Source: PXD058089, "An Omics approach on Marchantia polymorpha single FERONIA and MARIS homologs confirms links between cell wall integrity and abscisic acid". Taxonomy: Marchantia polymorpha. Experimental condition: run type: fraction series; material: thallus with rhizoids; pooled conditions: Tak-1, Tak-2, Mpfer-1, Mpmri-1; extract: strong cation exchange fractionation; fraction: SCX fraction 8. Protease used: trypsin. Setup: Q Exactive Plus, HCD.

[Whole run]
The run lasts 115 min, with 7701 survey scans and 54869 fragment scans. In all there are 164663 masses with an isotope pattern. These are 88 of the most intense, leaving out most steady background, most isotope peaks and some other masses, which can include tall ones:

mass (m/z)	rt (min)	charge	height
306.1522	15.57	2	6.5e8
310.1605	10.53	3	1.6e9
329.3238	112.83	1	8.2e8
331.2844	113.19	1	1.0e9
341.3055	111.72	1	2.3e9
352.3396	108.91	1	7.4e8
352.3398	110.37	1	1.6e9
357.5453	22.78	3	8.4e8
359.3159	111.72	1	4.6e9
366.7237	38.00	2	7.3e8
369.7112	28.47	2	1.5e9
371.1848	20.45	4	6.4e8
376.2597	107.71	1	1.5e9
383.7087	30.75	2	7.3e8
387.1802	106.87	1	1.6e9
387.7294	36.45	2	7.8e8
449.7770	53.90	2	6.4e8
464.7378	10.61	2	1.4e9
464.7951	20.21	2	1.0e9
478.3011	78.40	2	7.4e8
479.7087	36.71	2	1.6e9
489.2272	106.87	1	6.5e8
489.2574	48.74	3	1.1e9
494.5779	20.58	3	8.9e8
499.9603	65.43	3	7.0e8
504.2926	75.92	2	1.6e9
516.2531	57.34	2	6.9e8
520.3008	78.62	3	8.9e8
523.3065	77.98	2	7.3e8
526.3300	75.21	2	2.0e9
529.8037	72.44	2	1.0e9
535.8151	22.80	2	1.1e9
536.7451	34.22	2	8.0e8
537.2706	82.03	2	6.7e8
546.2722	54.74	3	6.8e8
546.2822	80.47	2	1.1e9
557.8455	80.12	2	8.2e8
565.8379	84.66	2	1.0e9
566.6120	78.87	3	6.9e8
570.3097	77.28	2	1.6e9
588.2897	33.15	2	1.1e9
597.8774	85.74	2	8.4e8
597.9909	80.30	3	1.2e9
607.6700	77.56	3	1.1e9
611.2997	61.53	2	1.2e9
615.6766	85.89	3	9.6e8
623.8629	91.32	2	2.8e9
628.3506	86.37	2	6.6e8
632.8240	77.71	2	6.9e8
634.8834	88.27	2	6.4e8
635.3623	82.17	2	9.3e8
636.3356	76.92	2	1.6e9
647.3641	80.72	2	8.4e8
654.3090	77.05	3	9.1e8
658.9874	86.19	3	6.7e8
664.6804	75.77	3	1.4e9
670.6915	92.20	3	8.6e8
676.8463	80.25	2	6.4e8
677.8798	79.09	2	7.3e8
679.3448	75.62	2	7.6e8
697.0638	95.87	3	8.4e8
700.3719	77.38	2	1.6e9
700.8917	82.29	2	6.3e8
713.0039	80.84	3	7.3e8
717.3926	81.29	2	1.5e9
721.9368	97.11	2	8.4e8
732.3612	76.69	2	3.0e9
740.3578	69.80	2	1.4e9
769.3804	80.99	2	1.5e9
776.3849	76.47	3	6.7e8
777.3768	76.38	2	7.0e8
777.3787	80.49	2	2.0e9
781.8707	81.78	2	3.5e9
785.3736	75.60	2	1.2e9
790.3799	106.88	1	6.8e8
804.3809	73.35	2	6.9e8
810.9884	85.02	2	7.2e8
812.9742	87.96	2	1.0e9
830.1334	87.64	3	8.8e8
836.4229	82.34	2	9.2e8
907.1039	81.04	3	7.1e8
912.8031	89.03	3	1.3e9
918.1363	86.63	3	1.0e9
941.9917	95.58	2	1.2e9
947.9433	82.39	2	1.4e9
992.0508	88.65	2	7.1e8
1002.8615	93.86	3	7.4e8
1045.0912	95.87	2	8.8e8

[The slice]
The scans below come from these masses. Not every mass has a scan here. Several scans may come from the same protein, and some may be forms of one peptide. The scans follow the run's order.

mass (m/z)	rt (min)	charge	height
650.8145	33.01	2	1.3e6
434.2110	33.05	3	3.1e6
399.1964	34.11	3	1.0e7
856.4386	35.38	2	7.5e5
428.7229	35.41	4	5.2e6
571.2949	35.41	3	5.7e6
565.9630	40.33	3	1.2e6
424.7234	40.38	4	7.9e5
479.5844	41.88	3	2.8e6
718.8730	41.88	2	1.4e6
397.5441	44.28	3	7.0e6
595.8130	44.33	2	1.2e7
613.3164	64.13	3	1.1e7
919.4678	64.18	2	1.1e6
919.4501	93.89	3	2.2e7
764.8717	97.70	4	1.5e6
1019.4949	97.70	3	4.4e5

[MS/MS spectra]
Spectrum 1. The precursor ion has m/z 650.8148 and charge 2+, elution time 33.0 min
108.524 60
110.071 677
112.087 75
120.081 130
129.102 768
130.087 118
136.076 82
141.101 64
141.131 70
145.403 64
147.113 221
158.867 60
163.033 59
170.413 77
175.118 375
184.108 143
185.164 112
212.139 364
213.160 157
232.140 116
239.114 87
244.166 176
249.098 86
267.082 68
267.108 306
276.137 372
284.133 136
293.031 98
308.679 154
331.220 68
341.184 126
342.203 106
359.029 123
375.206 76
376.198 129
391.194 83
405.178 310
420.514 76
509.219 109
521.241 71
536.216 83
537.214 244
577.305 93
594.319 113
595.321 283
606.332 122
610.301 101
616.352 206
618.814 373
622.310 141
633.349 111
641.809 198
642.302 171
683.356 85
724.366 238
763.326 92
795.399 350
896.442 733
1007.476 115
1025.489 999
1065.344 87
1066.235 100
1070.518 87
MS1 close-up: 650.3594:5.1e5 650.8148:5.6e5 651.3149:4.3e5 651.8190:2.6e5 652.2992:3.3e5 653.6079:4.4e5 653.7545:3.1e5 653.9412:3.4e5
Annotated peaks: y1 = 175.118; y2 = 232.140; y5 = 595.321; y6 = 724.366; y7 = 795.399; y8 = 896.442; y9 = 1025.489; y10^2 = 577.305; b2 = 276.137; b3 = 405.178; y9-18 = 1007.476; b2-64 = 212.139; b3-64 = 341.184; precursor-64^2 = 618.814; precursor-18^2 = 641.809; precursor-17^2 = 642.302; R-17 immonium = 112.087; Y immonium = 136.076
Candidate: M[+15.9949]KETAESYLGR
Est. probability: 0.99
Not ruled out: none in contention

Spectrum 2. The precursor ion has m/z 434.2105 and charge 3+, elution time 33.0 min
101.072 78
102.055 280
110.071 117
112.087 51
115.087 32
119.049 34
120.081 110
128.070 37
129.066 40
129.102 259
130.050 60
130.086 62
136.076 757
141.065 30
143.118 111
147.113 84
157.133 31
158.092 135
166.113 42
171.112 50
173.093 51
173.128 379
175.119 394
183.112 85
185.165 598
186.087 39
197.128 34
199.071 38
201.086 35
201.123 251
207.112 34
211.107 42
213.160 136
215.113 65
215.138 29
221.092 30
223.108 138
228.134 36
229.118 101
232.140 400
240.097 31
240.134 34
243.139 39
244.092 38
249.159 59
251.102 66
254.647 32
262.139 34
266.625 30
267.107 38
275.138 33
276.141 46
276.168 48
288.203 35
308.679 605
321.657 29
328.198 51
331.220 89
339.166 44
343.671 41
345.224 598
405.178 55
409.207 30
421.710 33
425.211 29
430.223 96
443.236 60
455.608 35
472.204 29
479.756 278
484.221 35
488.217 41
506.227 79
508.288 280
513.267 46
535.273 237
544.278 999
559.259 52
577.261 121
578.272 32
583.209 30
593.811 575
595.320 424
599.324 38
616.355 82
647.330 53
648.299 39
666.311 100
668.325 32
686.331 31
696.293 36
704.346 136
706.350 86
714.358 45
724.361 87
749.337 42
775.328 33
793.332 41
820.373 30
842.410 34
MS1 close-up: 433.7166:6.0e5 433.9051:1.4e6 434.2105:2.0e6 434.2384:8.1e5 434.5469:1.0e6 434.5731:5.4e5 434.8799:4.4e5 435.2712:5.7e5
Same neutral mass as scan 1, at another charge and at about the same time. The peaks in common include scan 1's b3, y1, y2, y5 and y6.
Annotated peaks: y1 = 175.119; y2 = 232.140; y3 = 345.224; y4 = 508.288; y4^2 = 254.647; y5 = 595.320; y6 = 724.361; b3 = 405.178; b4 = 506.227; b5 = 577.261; b7 = 793.332; y1-17 = 158.092; y2-17 = 215.113; y3-17 = 328.198; y6-18 = 706.350; b4-18 = 488.217; b5-64 = 513.267; b5-18 = 559.259; b7-18 = 775.328; E immonium = 102.055; R-17 immonium = 112.087; Y immonium = 136.076
Candidate: M[+15.9949]KETAESYLGR
Est. probability: 0.99
Not ruled out: none in contention

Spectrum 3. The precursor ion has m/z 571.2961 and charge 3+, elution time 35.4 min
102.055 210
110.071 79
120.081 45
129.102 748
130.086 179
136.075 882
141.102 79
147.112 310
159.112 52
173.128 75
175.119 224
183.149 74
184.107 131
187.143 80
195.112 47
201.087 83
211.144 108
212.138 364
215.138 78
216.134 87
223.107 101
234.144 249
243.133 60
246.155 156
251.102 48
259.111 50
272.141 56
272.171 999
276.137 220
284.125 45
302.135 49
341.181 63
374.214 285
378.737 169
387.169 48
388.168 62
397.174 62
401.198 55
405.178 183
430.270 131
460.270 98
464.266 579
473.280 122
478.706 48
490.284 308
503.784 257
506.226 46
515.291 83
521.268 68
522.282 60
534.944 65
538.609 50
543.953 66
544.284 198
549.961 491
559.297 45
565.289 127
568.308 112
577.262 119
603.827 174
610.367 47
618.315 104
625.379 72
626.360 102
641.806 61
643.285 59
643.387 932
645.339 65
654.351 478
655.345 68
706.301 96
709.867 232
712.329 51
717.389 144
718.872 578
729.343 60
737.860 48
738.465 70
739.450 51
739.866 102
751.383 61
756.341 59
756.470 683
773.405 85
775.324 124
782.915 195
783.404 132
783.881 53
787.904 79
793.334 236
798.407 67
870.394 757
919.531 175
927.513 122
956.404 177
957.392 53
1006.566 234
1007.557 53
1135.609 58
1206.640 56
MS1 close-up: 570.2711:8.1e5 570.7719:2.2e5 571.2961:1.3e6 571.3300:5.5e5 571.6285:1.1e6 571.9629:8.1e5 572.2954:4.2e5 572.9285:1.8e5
Relative to scan 1, this peptide measures about 411.25 Da heavier. Shared peaks include scan 1's b2 and b3. Shifted by that mass, divided by the ion's charge: that scan's y2 to 643.387 (y6 here), y5 to 1006.566 (y9 here), y6 to 1135.609 (y10 here), y7 to 1206.640 (y11 here), y10^2 to 782.915 (y14^2 here).
Annotated peaks: y1 = 147.112; y2 = 234.144; y4 = 430.270; y6 = 643.387; y7 = 756.470; y7^2 = 378.737; y8 = 919.531; y8^2 = 460.270; y9 = 1006.566; y9^2 = 503.784; y10 = 1135.609; y10^2 = 568.308; y11 = 1206.640; y11^2 = 603.827; y12^2 = 654.351; y13^2 = 718.872; y14^2 = 782.915; y14^3 = 522.282; b2 = 276.137; b3 = 405.178; b4 = 506.226; b5 = 577.262; b6 = 706.301; b7 = 793.334; b7^2 = 397.174; b8 = 956.404; b8^2 = 478.706; b11^2 = 641.806; b13^2 = 739.866; y1-18 = 129.102; y1-17 = 130.086; y2-18 = 216.134; y6-18 = 625.379; y6-17 = 626.360; y7-18 = 738.465; y7-17 = 739.450; y10-18^2 = 559.297; y12-18^2 = 645.339; y13-18^2 = 709.867; b2-64 = 212.138; b2-17 = 259.111; b3-64 = 341.181; b3-18 = 387.169; b7-64 = 729.343; b7-18 = 775.324; b7-18^2 = 388.168; precursor-64^3 = 549.961; precursor-18^3 = 565.289; internal AE = 201.087; internal SY-28 = 223.107; internal SY = 251.102; internal ETA-18 = 284.125; internal ETA = 302.135; E immonium = 102.055; Y immonium = 136.075
Candidate: M[+15.9949]KETAESYLGRPVSK
Est. probability: 0.99
Not ruled out: none in contention

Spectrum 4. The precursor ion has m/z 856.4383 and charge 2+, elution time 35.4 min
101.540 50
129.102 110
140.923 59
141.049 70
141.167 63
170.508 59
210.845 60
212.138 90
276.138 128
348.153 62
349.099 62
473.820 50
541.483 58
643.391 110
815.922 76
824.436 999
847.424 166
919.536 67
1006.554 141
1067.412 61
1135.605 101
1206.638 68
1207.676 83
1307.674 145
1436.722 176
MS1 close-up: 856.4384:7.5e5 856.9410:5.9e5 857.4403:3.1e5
Same neutral mass as scan 3, in a different charge state and at about the same time. The peaks in common include that scan's b2, y6, y8, y9, y10 and y11.
Annotated peaks: y6 = 643.391; y8 = 919.536; y9 = 1006.554; y10 = 1135.605; y11 = 1206.638; y12 = 1307.674; y13 = 1436.722; b2 = 276.138; y1-18 = 129.102; b2-64 = 212.138; precursor-64^2 = 824.436; precursor-18^2 = 847.424
Candidate: M[+15.9949]KETAESYLGRPVSK
Est. probability: 0.99
Not ruled out: none in contention

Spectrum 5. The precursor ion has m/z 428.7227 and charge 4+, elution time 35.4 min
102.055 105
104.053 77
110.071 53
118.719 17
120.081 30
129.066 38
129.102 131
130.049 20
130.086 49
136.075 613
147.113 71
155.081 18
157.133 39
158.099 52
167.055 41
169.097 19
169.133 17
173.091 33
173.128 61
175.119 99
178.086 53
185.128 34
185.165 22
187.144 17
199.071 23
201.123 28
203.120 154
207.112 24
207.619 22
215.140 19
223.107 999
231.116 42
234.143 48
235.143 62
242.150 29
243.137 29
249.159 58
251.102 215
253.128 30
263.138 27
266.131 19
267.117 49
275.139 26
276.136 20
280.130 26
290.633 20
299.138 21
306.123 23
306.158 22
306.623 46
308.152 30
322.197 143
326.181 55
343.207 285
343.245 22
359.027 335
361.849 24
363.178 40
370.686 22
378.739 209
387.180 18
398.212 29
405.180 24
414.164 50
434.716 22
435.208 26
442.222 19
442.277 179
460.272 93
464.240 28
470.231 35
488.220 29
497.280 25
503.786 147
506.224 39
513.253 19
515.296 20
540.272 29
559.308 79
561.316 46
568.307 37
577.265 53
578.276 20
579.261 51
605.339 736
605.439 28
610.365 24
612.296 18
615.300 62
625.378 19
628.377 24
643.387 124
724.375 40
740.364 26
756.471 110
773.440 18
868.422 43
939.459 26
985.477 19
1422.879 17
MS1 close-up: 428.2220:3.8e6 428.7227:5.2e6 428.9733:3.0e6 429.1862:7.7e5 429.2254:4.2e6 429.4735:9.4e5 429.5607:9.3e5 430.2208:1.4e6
Same neutral mass as scan 3, in a different charge state and at about the same time. Recurring here: that scan's y1, y2, y6, y7, y7^2, y8^2, y9^2 and y10^2.
Annotated peaks: y1 = 147.113; y2 = 234.143; y6 = 643.387; y6^2 = 322.197; y7 = 756.471; y7^2 = 378.739; y8^2 = 460.272; y9^2 = 503.786; y10^2 = 568.307; b2 = 276.136; b3 = 405.180; b4 = 506.224; b5 = 577.265; y1-18 = 129.102; y1-17 = 130.086; y6-18 = 625.378; y10-18^2 = 559.308; b4-18 = 488.220; b5-18^2 = 280.130; E immonium = 102.055; M immonium = 104.053; Y immonium = 136.075
Candidate: M[+15.9949]KETAESYLGRPVSK
Est. probability: 0.99
Not ruled out: none in contention

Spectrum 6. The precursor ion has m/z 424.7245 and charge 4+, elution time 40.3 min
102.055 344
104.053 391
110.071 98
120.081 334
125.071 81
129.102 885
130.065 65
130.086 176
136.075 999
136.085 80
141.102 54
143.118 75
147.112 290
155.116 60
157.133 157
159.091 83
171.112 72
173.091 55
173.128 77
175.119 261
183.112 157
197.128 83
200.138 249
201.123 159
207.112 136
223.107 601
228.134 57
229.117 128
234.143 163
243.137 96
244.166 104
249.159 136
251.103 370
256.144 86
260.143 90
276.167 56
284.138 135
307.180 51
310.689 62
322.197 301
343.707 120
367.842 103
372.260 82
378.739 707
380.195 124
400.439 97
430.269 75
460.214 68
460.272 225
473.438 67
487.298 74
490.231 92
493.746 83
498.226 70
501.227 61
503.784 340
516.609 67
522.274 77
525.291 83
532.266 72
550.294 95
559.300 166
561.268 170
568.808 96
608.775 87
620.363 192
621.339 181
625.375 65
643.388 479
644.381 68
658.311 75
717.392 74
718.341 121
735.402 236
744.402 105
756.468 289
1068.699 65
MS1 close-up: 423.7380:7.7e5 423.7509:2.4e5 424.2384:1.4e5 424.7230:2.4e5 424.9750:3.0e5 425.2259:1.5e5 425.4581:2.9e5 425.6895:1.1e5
Compared with scan 5, the neutral mass is about 15.99 Da lighter. Shared peaks include scan 5's y1, y2, y6, y6^2, y7, y7^2, y8^2 and y9^2. Shifted by that mass: scan 5's b2 to 260.143, b4 to 490.231, b5 to 561.268.
Annotated peaks: y1 = 147.112; y2 = 234.143; y4 = 430.269; y6 = 643.388; y6^2 = 322.197; y7 = 756.468; y7^2 = 378.739; y8^2 = 460.272; y8^3 = 307.180; y9^2 = 503.784; y14^3 = 522.274; b2 = 260.143; b4 = 490.231; b5 = 561.268; y1-18 = 129.102; y1-17 = 130.086; y6-18 = 625.375; y10-18^2 = 559.300; E immonium = 102.055; M immonium = 104.053; Y immonium = 136.075
Candidate: MKETAESYLGRPVSK
Est. probability: 0.99
Not ruled out: none in contention

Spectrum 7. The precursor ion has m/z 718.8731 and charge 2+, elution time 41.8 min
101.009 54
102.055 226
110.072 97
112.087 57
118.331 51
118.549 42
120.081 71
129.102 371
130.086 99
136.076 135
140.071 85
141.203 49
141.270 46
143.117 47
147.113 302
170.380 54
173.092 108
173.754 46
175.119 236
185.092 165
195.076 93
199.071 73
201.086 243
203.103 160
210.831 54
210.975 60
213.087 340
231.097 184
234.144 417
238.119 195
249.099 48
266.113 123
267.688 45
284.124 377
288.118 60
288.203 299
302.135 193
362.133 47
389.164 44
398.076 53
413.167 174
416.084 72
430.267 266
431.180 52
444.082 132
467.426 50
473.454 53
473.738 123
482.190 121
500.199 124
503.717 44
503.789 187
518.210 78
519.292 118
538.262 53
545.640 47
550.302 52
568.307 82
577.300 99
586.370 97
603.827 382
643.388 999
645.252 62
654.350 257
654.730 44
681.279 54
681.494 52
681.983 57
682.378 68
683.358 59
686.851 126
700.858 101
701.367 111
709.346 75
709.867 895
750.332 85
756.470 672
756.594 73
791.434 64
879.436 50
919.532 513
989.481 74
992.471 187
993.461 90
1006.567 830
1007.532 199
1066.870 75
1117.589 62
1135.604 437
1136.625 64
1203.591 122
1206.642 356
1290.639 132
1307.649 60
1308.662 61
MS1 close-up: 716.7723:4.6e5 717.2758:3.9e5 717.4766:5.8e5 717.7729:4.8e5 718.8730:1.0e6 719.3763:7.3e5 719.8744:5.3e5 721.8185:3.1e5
Relative to scan 6, the neutral mass is about 259.14 Da lighter. Shared peaks include scan 6's y1, y2, y4, y6, y7 and y9^2. Shifted by that mass: that scan's b4 to 231.097 (b2 here), b5 to 302.135 (b3 here).
Annotated peaks: y1 = 147.113; y2 = 234.144; y4 = 430.267; y5 = 586.370; y6 = 643.388; y7 = 756.470; y8 = 919.532; y9 = 1006.567; y9^2 = 503.789; y10 = 1135.604; y10^2 = 568.307; y11 = 1206.642; y11^2 = 603.827; y12^2 = 654.350; b2 = 231.097; b3 = 302.135; b4 = 431.180; b5 = 518.210; b6 = 681.279; b11 = 1203.591; b12 = 1290.639; y1-18 = 129.102; y1-17 = 130.086; y10-18 = 1117.589; b2-18 = 213.087; b3-18 = 284.124; b4-18 = 413.167; b5-18 = 500.199; b9-18 = 989.481; a1 = 102.055; a2 = 203.103; precursor-18^2 = 709.867; internal TA = 173.092; internal AE = 201.086; internal AES = 288.118; internal TAES = 389.164; R-17 immonium = 112.087; Y immonium = 136.076
Candidate: ETAESYLGRPVSK
Est. probability: 0.99
Not ruled out: none in contention

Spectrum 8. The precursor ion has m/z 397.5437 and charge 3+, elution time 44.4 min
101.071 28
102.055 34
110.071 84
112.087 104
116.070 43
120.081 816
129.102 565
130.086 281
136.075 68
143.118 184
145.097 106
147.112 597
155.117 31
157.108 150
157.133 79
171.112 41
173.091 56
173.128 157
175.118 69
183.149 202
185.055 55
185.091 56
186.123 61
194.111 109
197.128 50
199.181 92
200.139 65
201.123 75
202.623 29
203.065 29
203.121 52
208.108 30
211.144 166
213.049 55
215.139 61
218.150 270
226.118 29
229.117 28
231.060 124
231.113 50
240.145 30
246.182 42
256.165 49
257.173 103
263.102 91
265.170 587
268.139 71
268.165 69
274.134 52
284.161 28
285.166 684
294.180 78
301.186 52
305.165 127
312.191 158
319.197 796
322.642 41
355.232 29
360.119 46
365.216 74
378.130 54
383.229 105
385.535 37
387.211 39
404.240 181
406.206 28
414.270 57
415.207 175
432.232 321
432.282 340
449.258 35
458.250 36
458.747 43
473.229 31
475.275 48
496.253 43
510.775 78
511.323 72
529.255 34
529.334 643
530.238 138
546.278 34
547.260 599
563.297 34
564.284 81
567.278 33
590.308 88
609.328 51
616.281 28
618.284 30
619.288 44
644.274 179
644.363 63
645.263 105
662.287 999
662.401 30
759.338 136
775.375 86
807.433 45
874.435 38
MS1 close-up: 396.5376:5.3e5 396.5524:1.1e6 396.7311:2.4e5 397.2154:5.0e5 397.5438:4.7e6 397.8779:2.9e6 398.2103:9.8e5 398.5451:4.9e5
Annotated peaks: y1 = 147.112; y2 = 218.150; y3 = 319.197; y4 = 432.282; y5 = 529.334; y5^2 = 265.170; y6 = 644.363; b2 = 285.166; b3 = 432.232; b4 = 547.260; b4^2 = 274.134; b5 = 662.287; b6 = 759.338; y1-18 = 129.102; y1-17 = 130.086; y2-18 = 200.139; y2-17 = 201.123; y3-18 = 301.186; y4-18 = 414.270; y5-18 = 511.323; y5-18^2 = 256.165; b2-17 = 268.139; b3-17 = 415.207; b3-17^2 = 208.108; b4-18 = 529.255; b4-17 = 530.238; b5-18 = 644.274; b5-17 = 645.263; b5-18^2 = 322.642; a2 = 257.173; a3 = 404.240; internal TA-28 = 145.097; internal TA = 173.091; internal PL-28 = 183.149; internal LT-18 = 197.128; internal DD-28 = 203.065; internal PL = 211.144; internal LT = 215.139; internal DD = 231.060; internal FD = 263.102; internal PLT-18 = 294.180; internal PLT = 312.191; internal FDD = 378.130; internal PLTA = 383.229; Q immonium = 101.071; R-17 immonium = 112.087; F immonium = 120.081
Candidate: RQFDDPLTAK
Est. probability: 0.99
Not ruled out: none in contention

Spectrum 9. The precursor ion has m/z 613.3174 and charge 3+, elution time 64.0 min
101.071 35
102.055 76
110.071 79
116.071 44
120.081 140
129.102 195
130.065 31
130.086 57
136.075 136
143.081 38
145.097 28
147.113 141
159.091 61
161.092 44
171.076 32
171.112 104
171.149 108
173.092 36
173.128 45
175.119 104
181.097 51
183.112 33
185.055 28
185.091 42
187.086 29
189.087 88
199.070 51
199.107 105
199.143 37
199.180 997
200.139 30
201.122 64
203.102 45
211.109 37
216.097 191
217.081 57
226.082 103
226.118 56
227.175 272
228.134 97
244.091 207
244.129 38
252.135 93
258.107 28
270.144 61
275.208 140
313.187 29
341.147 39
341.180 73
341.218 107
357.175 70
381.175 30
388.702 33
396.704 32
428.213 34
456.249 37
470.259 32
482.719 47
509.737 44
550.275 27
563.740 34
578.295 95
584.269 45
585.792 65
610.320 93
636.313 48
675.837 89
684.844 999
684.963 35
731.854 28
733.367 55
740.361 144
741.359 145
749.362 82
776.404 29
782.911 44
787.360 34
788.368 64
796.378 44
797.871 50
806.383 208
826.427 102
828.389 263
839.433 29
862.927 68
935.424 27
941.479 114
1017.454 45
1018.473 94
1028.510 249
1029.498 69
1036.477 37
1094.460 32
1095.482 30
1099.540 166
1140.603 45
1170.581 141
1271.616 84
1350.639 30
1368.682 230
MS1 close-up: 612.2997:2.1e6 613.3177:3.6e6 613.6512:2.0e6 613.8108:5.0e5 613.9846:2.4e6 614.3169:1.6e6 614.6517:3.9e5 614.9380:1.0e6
Annotated peaks: y1 = 147.113; y2 = 275.208; y5 = 578.295; y6 = 741.359; y7 = 828.389; y8 = 941.479; y9 = 1028.510; y10 = 1099.540; y10^2 = 550.275; y11 = 1170.581; y11^2 = 585.792; y12 = 1271.616; y12^2 = 636.313; y13 = 1368.682; y13^2 = 684.844; y14^2 = 749.362; y15^2 = 806.383; y16^2 = 862.927; b2 = 227.175; b3 = 341.218; b4 = 470.259; y1-18 = 129.102; y1-17 = 130.086; y4-18^2 = 252.135; y13-18^2 = 675.837; y14-18^2 = 740.361; y15-17^2 = 797.871; a2 = 199.180; internal AA = 143.081; internal TA-28 = 145.097; internal PT-28 = 171.112; internal TA = 173.092; internal SL-28 = 173.128; internal PT-18 = 181.097; internal SL-18 = 183.112; internal PT = 199.107; internal IN-28 = 200.139; internal SL = 201.122; internal NE-28 = 216.097; internal NE-18 = 226.082; internal IN = 228.134; internal NE = 244.091; internal DK = 244.129; internal PTA = 270.144; internal NEP = 341.147; internal PTAA = 341.180; internal INE = 357.175; internal PTAAS = 428.213; E immonium = 102.055; Y immonium = 136.075
Candidate: IINEPTAASLSYGMDKK
Est. probability: 0.99
Not ruled out: none in contention

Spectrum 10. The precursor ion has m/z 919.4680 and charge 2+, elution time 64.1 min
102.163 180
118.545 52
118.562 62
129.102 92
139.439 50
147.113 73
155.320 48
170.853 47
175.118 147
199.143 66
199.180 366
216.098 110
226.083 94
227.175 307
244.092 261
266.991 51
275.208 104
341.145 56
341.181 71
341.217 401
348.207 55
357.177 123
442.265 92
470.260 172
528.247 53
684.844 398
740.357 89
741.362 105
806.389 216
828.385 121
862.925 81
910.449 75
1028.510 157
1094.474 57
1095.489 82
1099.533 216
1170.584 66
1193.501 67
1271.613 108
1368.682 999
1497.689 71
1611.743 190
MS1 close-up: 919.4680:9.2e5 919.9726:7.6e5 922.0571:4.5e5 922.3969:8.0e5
The same neutral mass as scan 9, at another charge and at about the same time. Recurring here: scan 9's y9, y10, y11, y12, y13, y13^2, y15^2 and y16^2.
Annotated peaks: y1 = 147.113; y2 = 275.208; y6 = 741.362; y7 = 828.385; y9 = 1028.510; y10 = 1099.533; y11 = 1170.584; y12 = 1271.613; y13 = 1368.682; y13^2 = 684.844; y15 = 1611.743; y15^2 = 806.389; y16^2 = 862.925; b2 = 227.175; b3 = 341.217; b4 = 470.260; y1-18 = 129.102; y14-18^2 = 740.357; a2 = 199.180; a4 = 442.265; precursor-18^2 = 910.449; internal NE-28 = 216.098; internal NE-18 = 226.083; internal NE = 244.092; internal NEP = 341.145; internal PTAA = 341.181; internal INE = 357.177
Candidate: IINEPTAASLSYGMDKK
Est. probability: 0.99
Not ruled out: none in contention

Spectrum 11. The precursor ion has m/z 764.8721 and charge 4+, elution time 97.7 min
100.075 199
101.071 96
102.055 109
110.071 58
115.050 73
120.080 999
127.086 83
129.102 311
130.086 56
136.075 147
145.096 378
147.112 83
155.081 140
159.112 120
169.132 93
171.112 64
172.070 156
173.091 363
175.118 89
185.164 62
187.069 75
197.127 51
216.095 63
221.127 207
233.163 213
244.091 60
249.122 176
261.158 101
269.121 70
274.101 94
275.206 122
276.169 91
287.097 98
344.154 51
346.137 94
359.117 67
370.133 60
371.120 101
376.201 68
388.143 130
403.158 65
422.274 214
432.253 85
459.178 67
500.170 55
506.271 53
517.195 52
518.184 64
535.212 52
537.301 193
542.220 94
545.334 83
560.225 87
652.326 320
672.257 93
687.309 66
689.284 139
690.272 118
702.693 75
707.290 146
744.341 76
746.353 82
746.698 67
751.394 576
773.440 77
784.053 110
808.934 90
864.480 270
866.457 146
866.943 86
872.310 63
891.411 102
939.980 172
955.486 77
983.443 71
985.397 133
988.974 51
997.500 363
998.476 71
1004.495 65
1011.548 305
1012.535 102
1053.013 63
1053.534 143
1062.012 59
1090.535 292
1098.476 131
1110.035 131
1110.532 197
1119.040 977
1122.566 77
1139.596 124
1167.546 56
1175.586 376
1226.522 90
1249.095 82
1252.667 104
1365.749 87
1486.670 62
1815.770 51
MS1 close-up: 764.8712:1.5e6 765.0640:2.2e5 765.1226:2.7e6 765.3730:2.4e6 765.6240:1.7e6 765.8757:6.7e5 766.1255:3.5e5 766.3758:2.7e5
Annotated peaks: y1 = 147.112; y2 = 275.206; y3 = 422.274; y4 = 537.301; y5 = 652.326; y6 = 751.394; y6^2 = 376.201; y7 = 864.480; y8 = 1011.548; y8^2 = 506.271; y9 = 1139.596; y10 = 1252.667; y11 = 1365.749; y13^2 = 808.934; y14^2 = 866.457; y15^2 = 939.980; y16^2 = 997.500; y17^2 = 1062.012; y18^2 = 1090.535; y19^2 = 1119.040; y19^3 = 746.353; y20^2 = 1175.586; y20^3 = 784.053; y21^2 = 1249.095; b2 = 173.091; b4 = 344.154; b5 = 459.178; b6 = 560.225; b7 = 707.290; y1-18 = 129.102; y1-17 = 130.086; y9-17 = 1122.566; y16-17^2 = 988.974; y17-18^2 = 1053.013; y19-18^2 = 1110.035; y19-17^2 = 1110.532; b2-18 = 155.081; b3-18 = 269.121; b6-18 = 542.220; b7-18 = 689.284; b7-17 = 690.272; a2 = 145.096; internal GG = 115.050; internal LG = 171.112; internal NG = 172.070; internal GE = 187.069; internal TN = 216.095; internal TF-28 = 221.127; internal FL-28 = 233.163; internal GGE = 244.091; internal TF = 249.122; internal FL = 261.158; internal GDT = 274.101; internal FK = 276.169; internal NGD = 287.097; internal GGED = 359.117; internal TNGD = 388.143; Q immonium = 101.071; E immonium = 102.055; H immonium = 110.071; F immonium = 120.080
Candidate: ATNGDTFLGGEDFDNHLLQFLVDDFKK
Est. probability: 0.99
Not ruled out: none in contention

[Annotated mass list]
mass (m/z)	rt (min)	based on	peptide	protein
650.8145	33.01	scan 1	M[+15.9949]KETAESYLGR	Uncharacterized protein (A0A176WF98)
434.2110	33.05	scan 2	M[+15.9949]KETAESYLGR	Uncharacterized protein (A0A176WF98)
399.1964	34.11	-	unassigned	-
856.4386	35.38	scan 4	M[+15.9949]KETAESYLGRPVSK	Uncharacterized protein (A0A176WF98)
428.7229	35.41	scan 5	M[+15.9949]KETAESYLGRPVSK	Uncharacterized protein (A0A176WF98)
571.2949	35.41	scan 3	M[+15.9949]KETAESYLGRPVSK	Uncharacterized protein (A0A176WF98)
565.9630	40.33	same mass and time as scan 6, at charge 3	MKETAESYLGRPVSK	Uncharacterized protein (A0A176WF98)
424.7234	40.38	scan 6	MKETAESYLGRPVSK	Uncharacterized protein (A0A176WF98)
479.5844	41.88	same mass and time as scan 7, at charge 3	ETAESYLGRPVSK	Uncharacterized protein (A0A176WF98)
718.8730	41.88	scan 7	ETAESYLGRPVSK	Uncharacterized protein (A0A176WF98)
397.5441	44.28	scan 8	RQFDDPLTAK	Uncharacterized protein (A0A176WF98)
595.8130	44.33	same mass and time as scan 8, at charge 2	RQFDDPLTAK	Uncharacterized protein (A0A176WF98)
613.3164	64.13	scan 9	IINEPTAASLSYGMDKK	Uncharacterized protein (A0A176WF98)
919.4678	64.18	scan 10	IINEPTAASLSYGMDKK	Uncharacterized protein (A0A176WF98)
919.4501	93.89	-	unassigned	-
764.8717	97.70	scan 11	ATNGDTFLGGEDFDNHLLQFLVDDFKK	Uncharacterized protein (A0A176WF98)
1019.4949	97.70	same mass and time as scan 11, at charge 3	ATNGDTFLGGEDFDNHLLQFLVDDFKK	Uncharacterized protein (A0A176WF98)

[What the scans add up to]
- Scans 1, 2, 3, 4, 5, 6, 7, 8, 9, 10 and 11: 6 peptides of Uncharacterized protein (AXG93_1962s1700, A0A176WF98). These scans cover residues 139-148, 187-201, 232-248 and 278-304 of its 690 residues.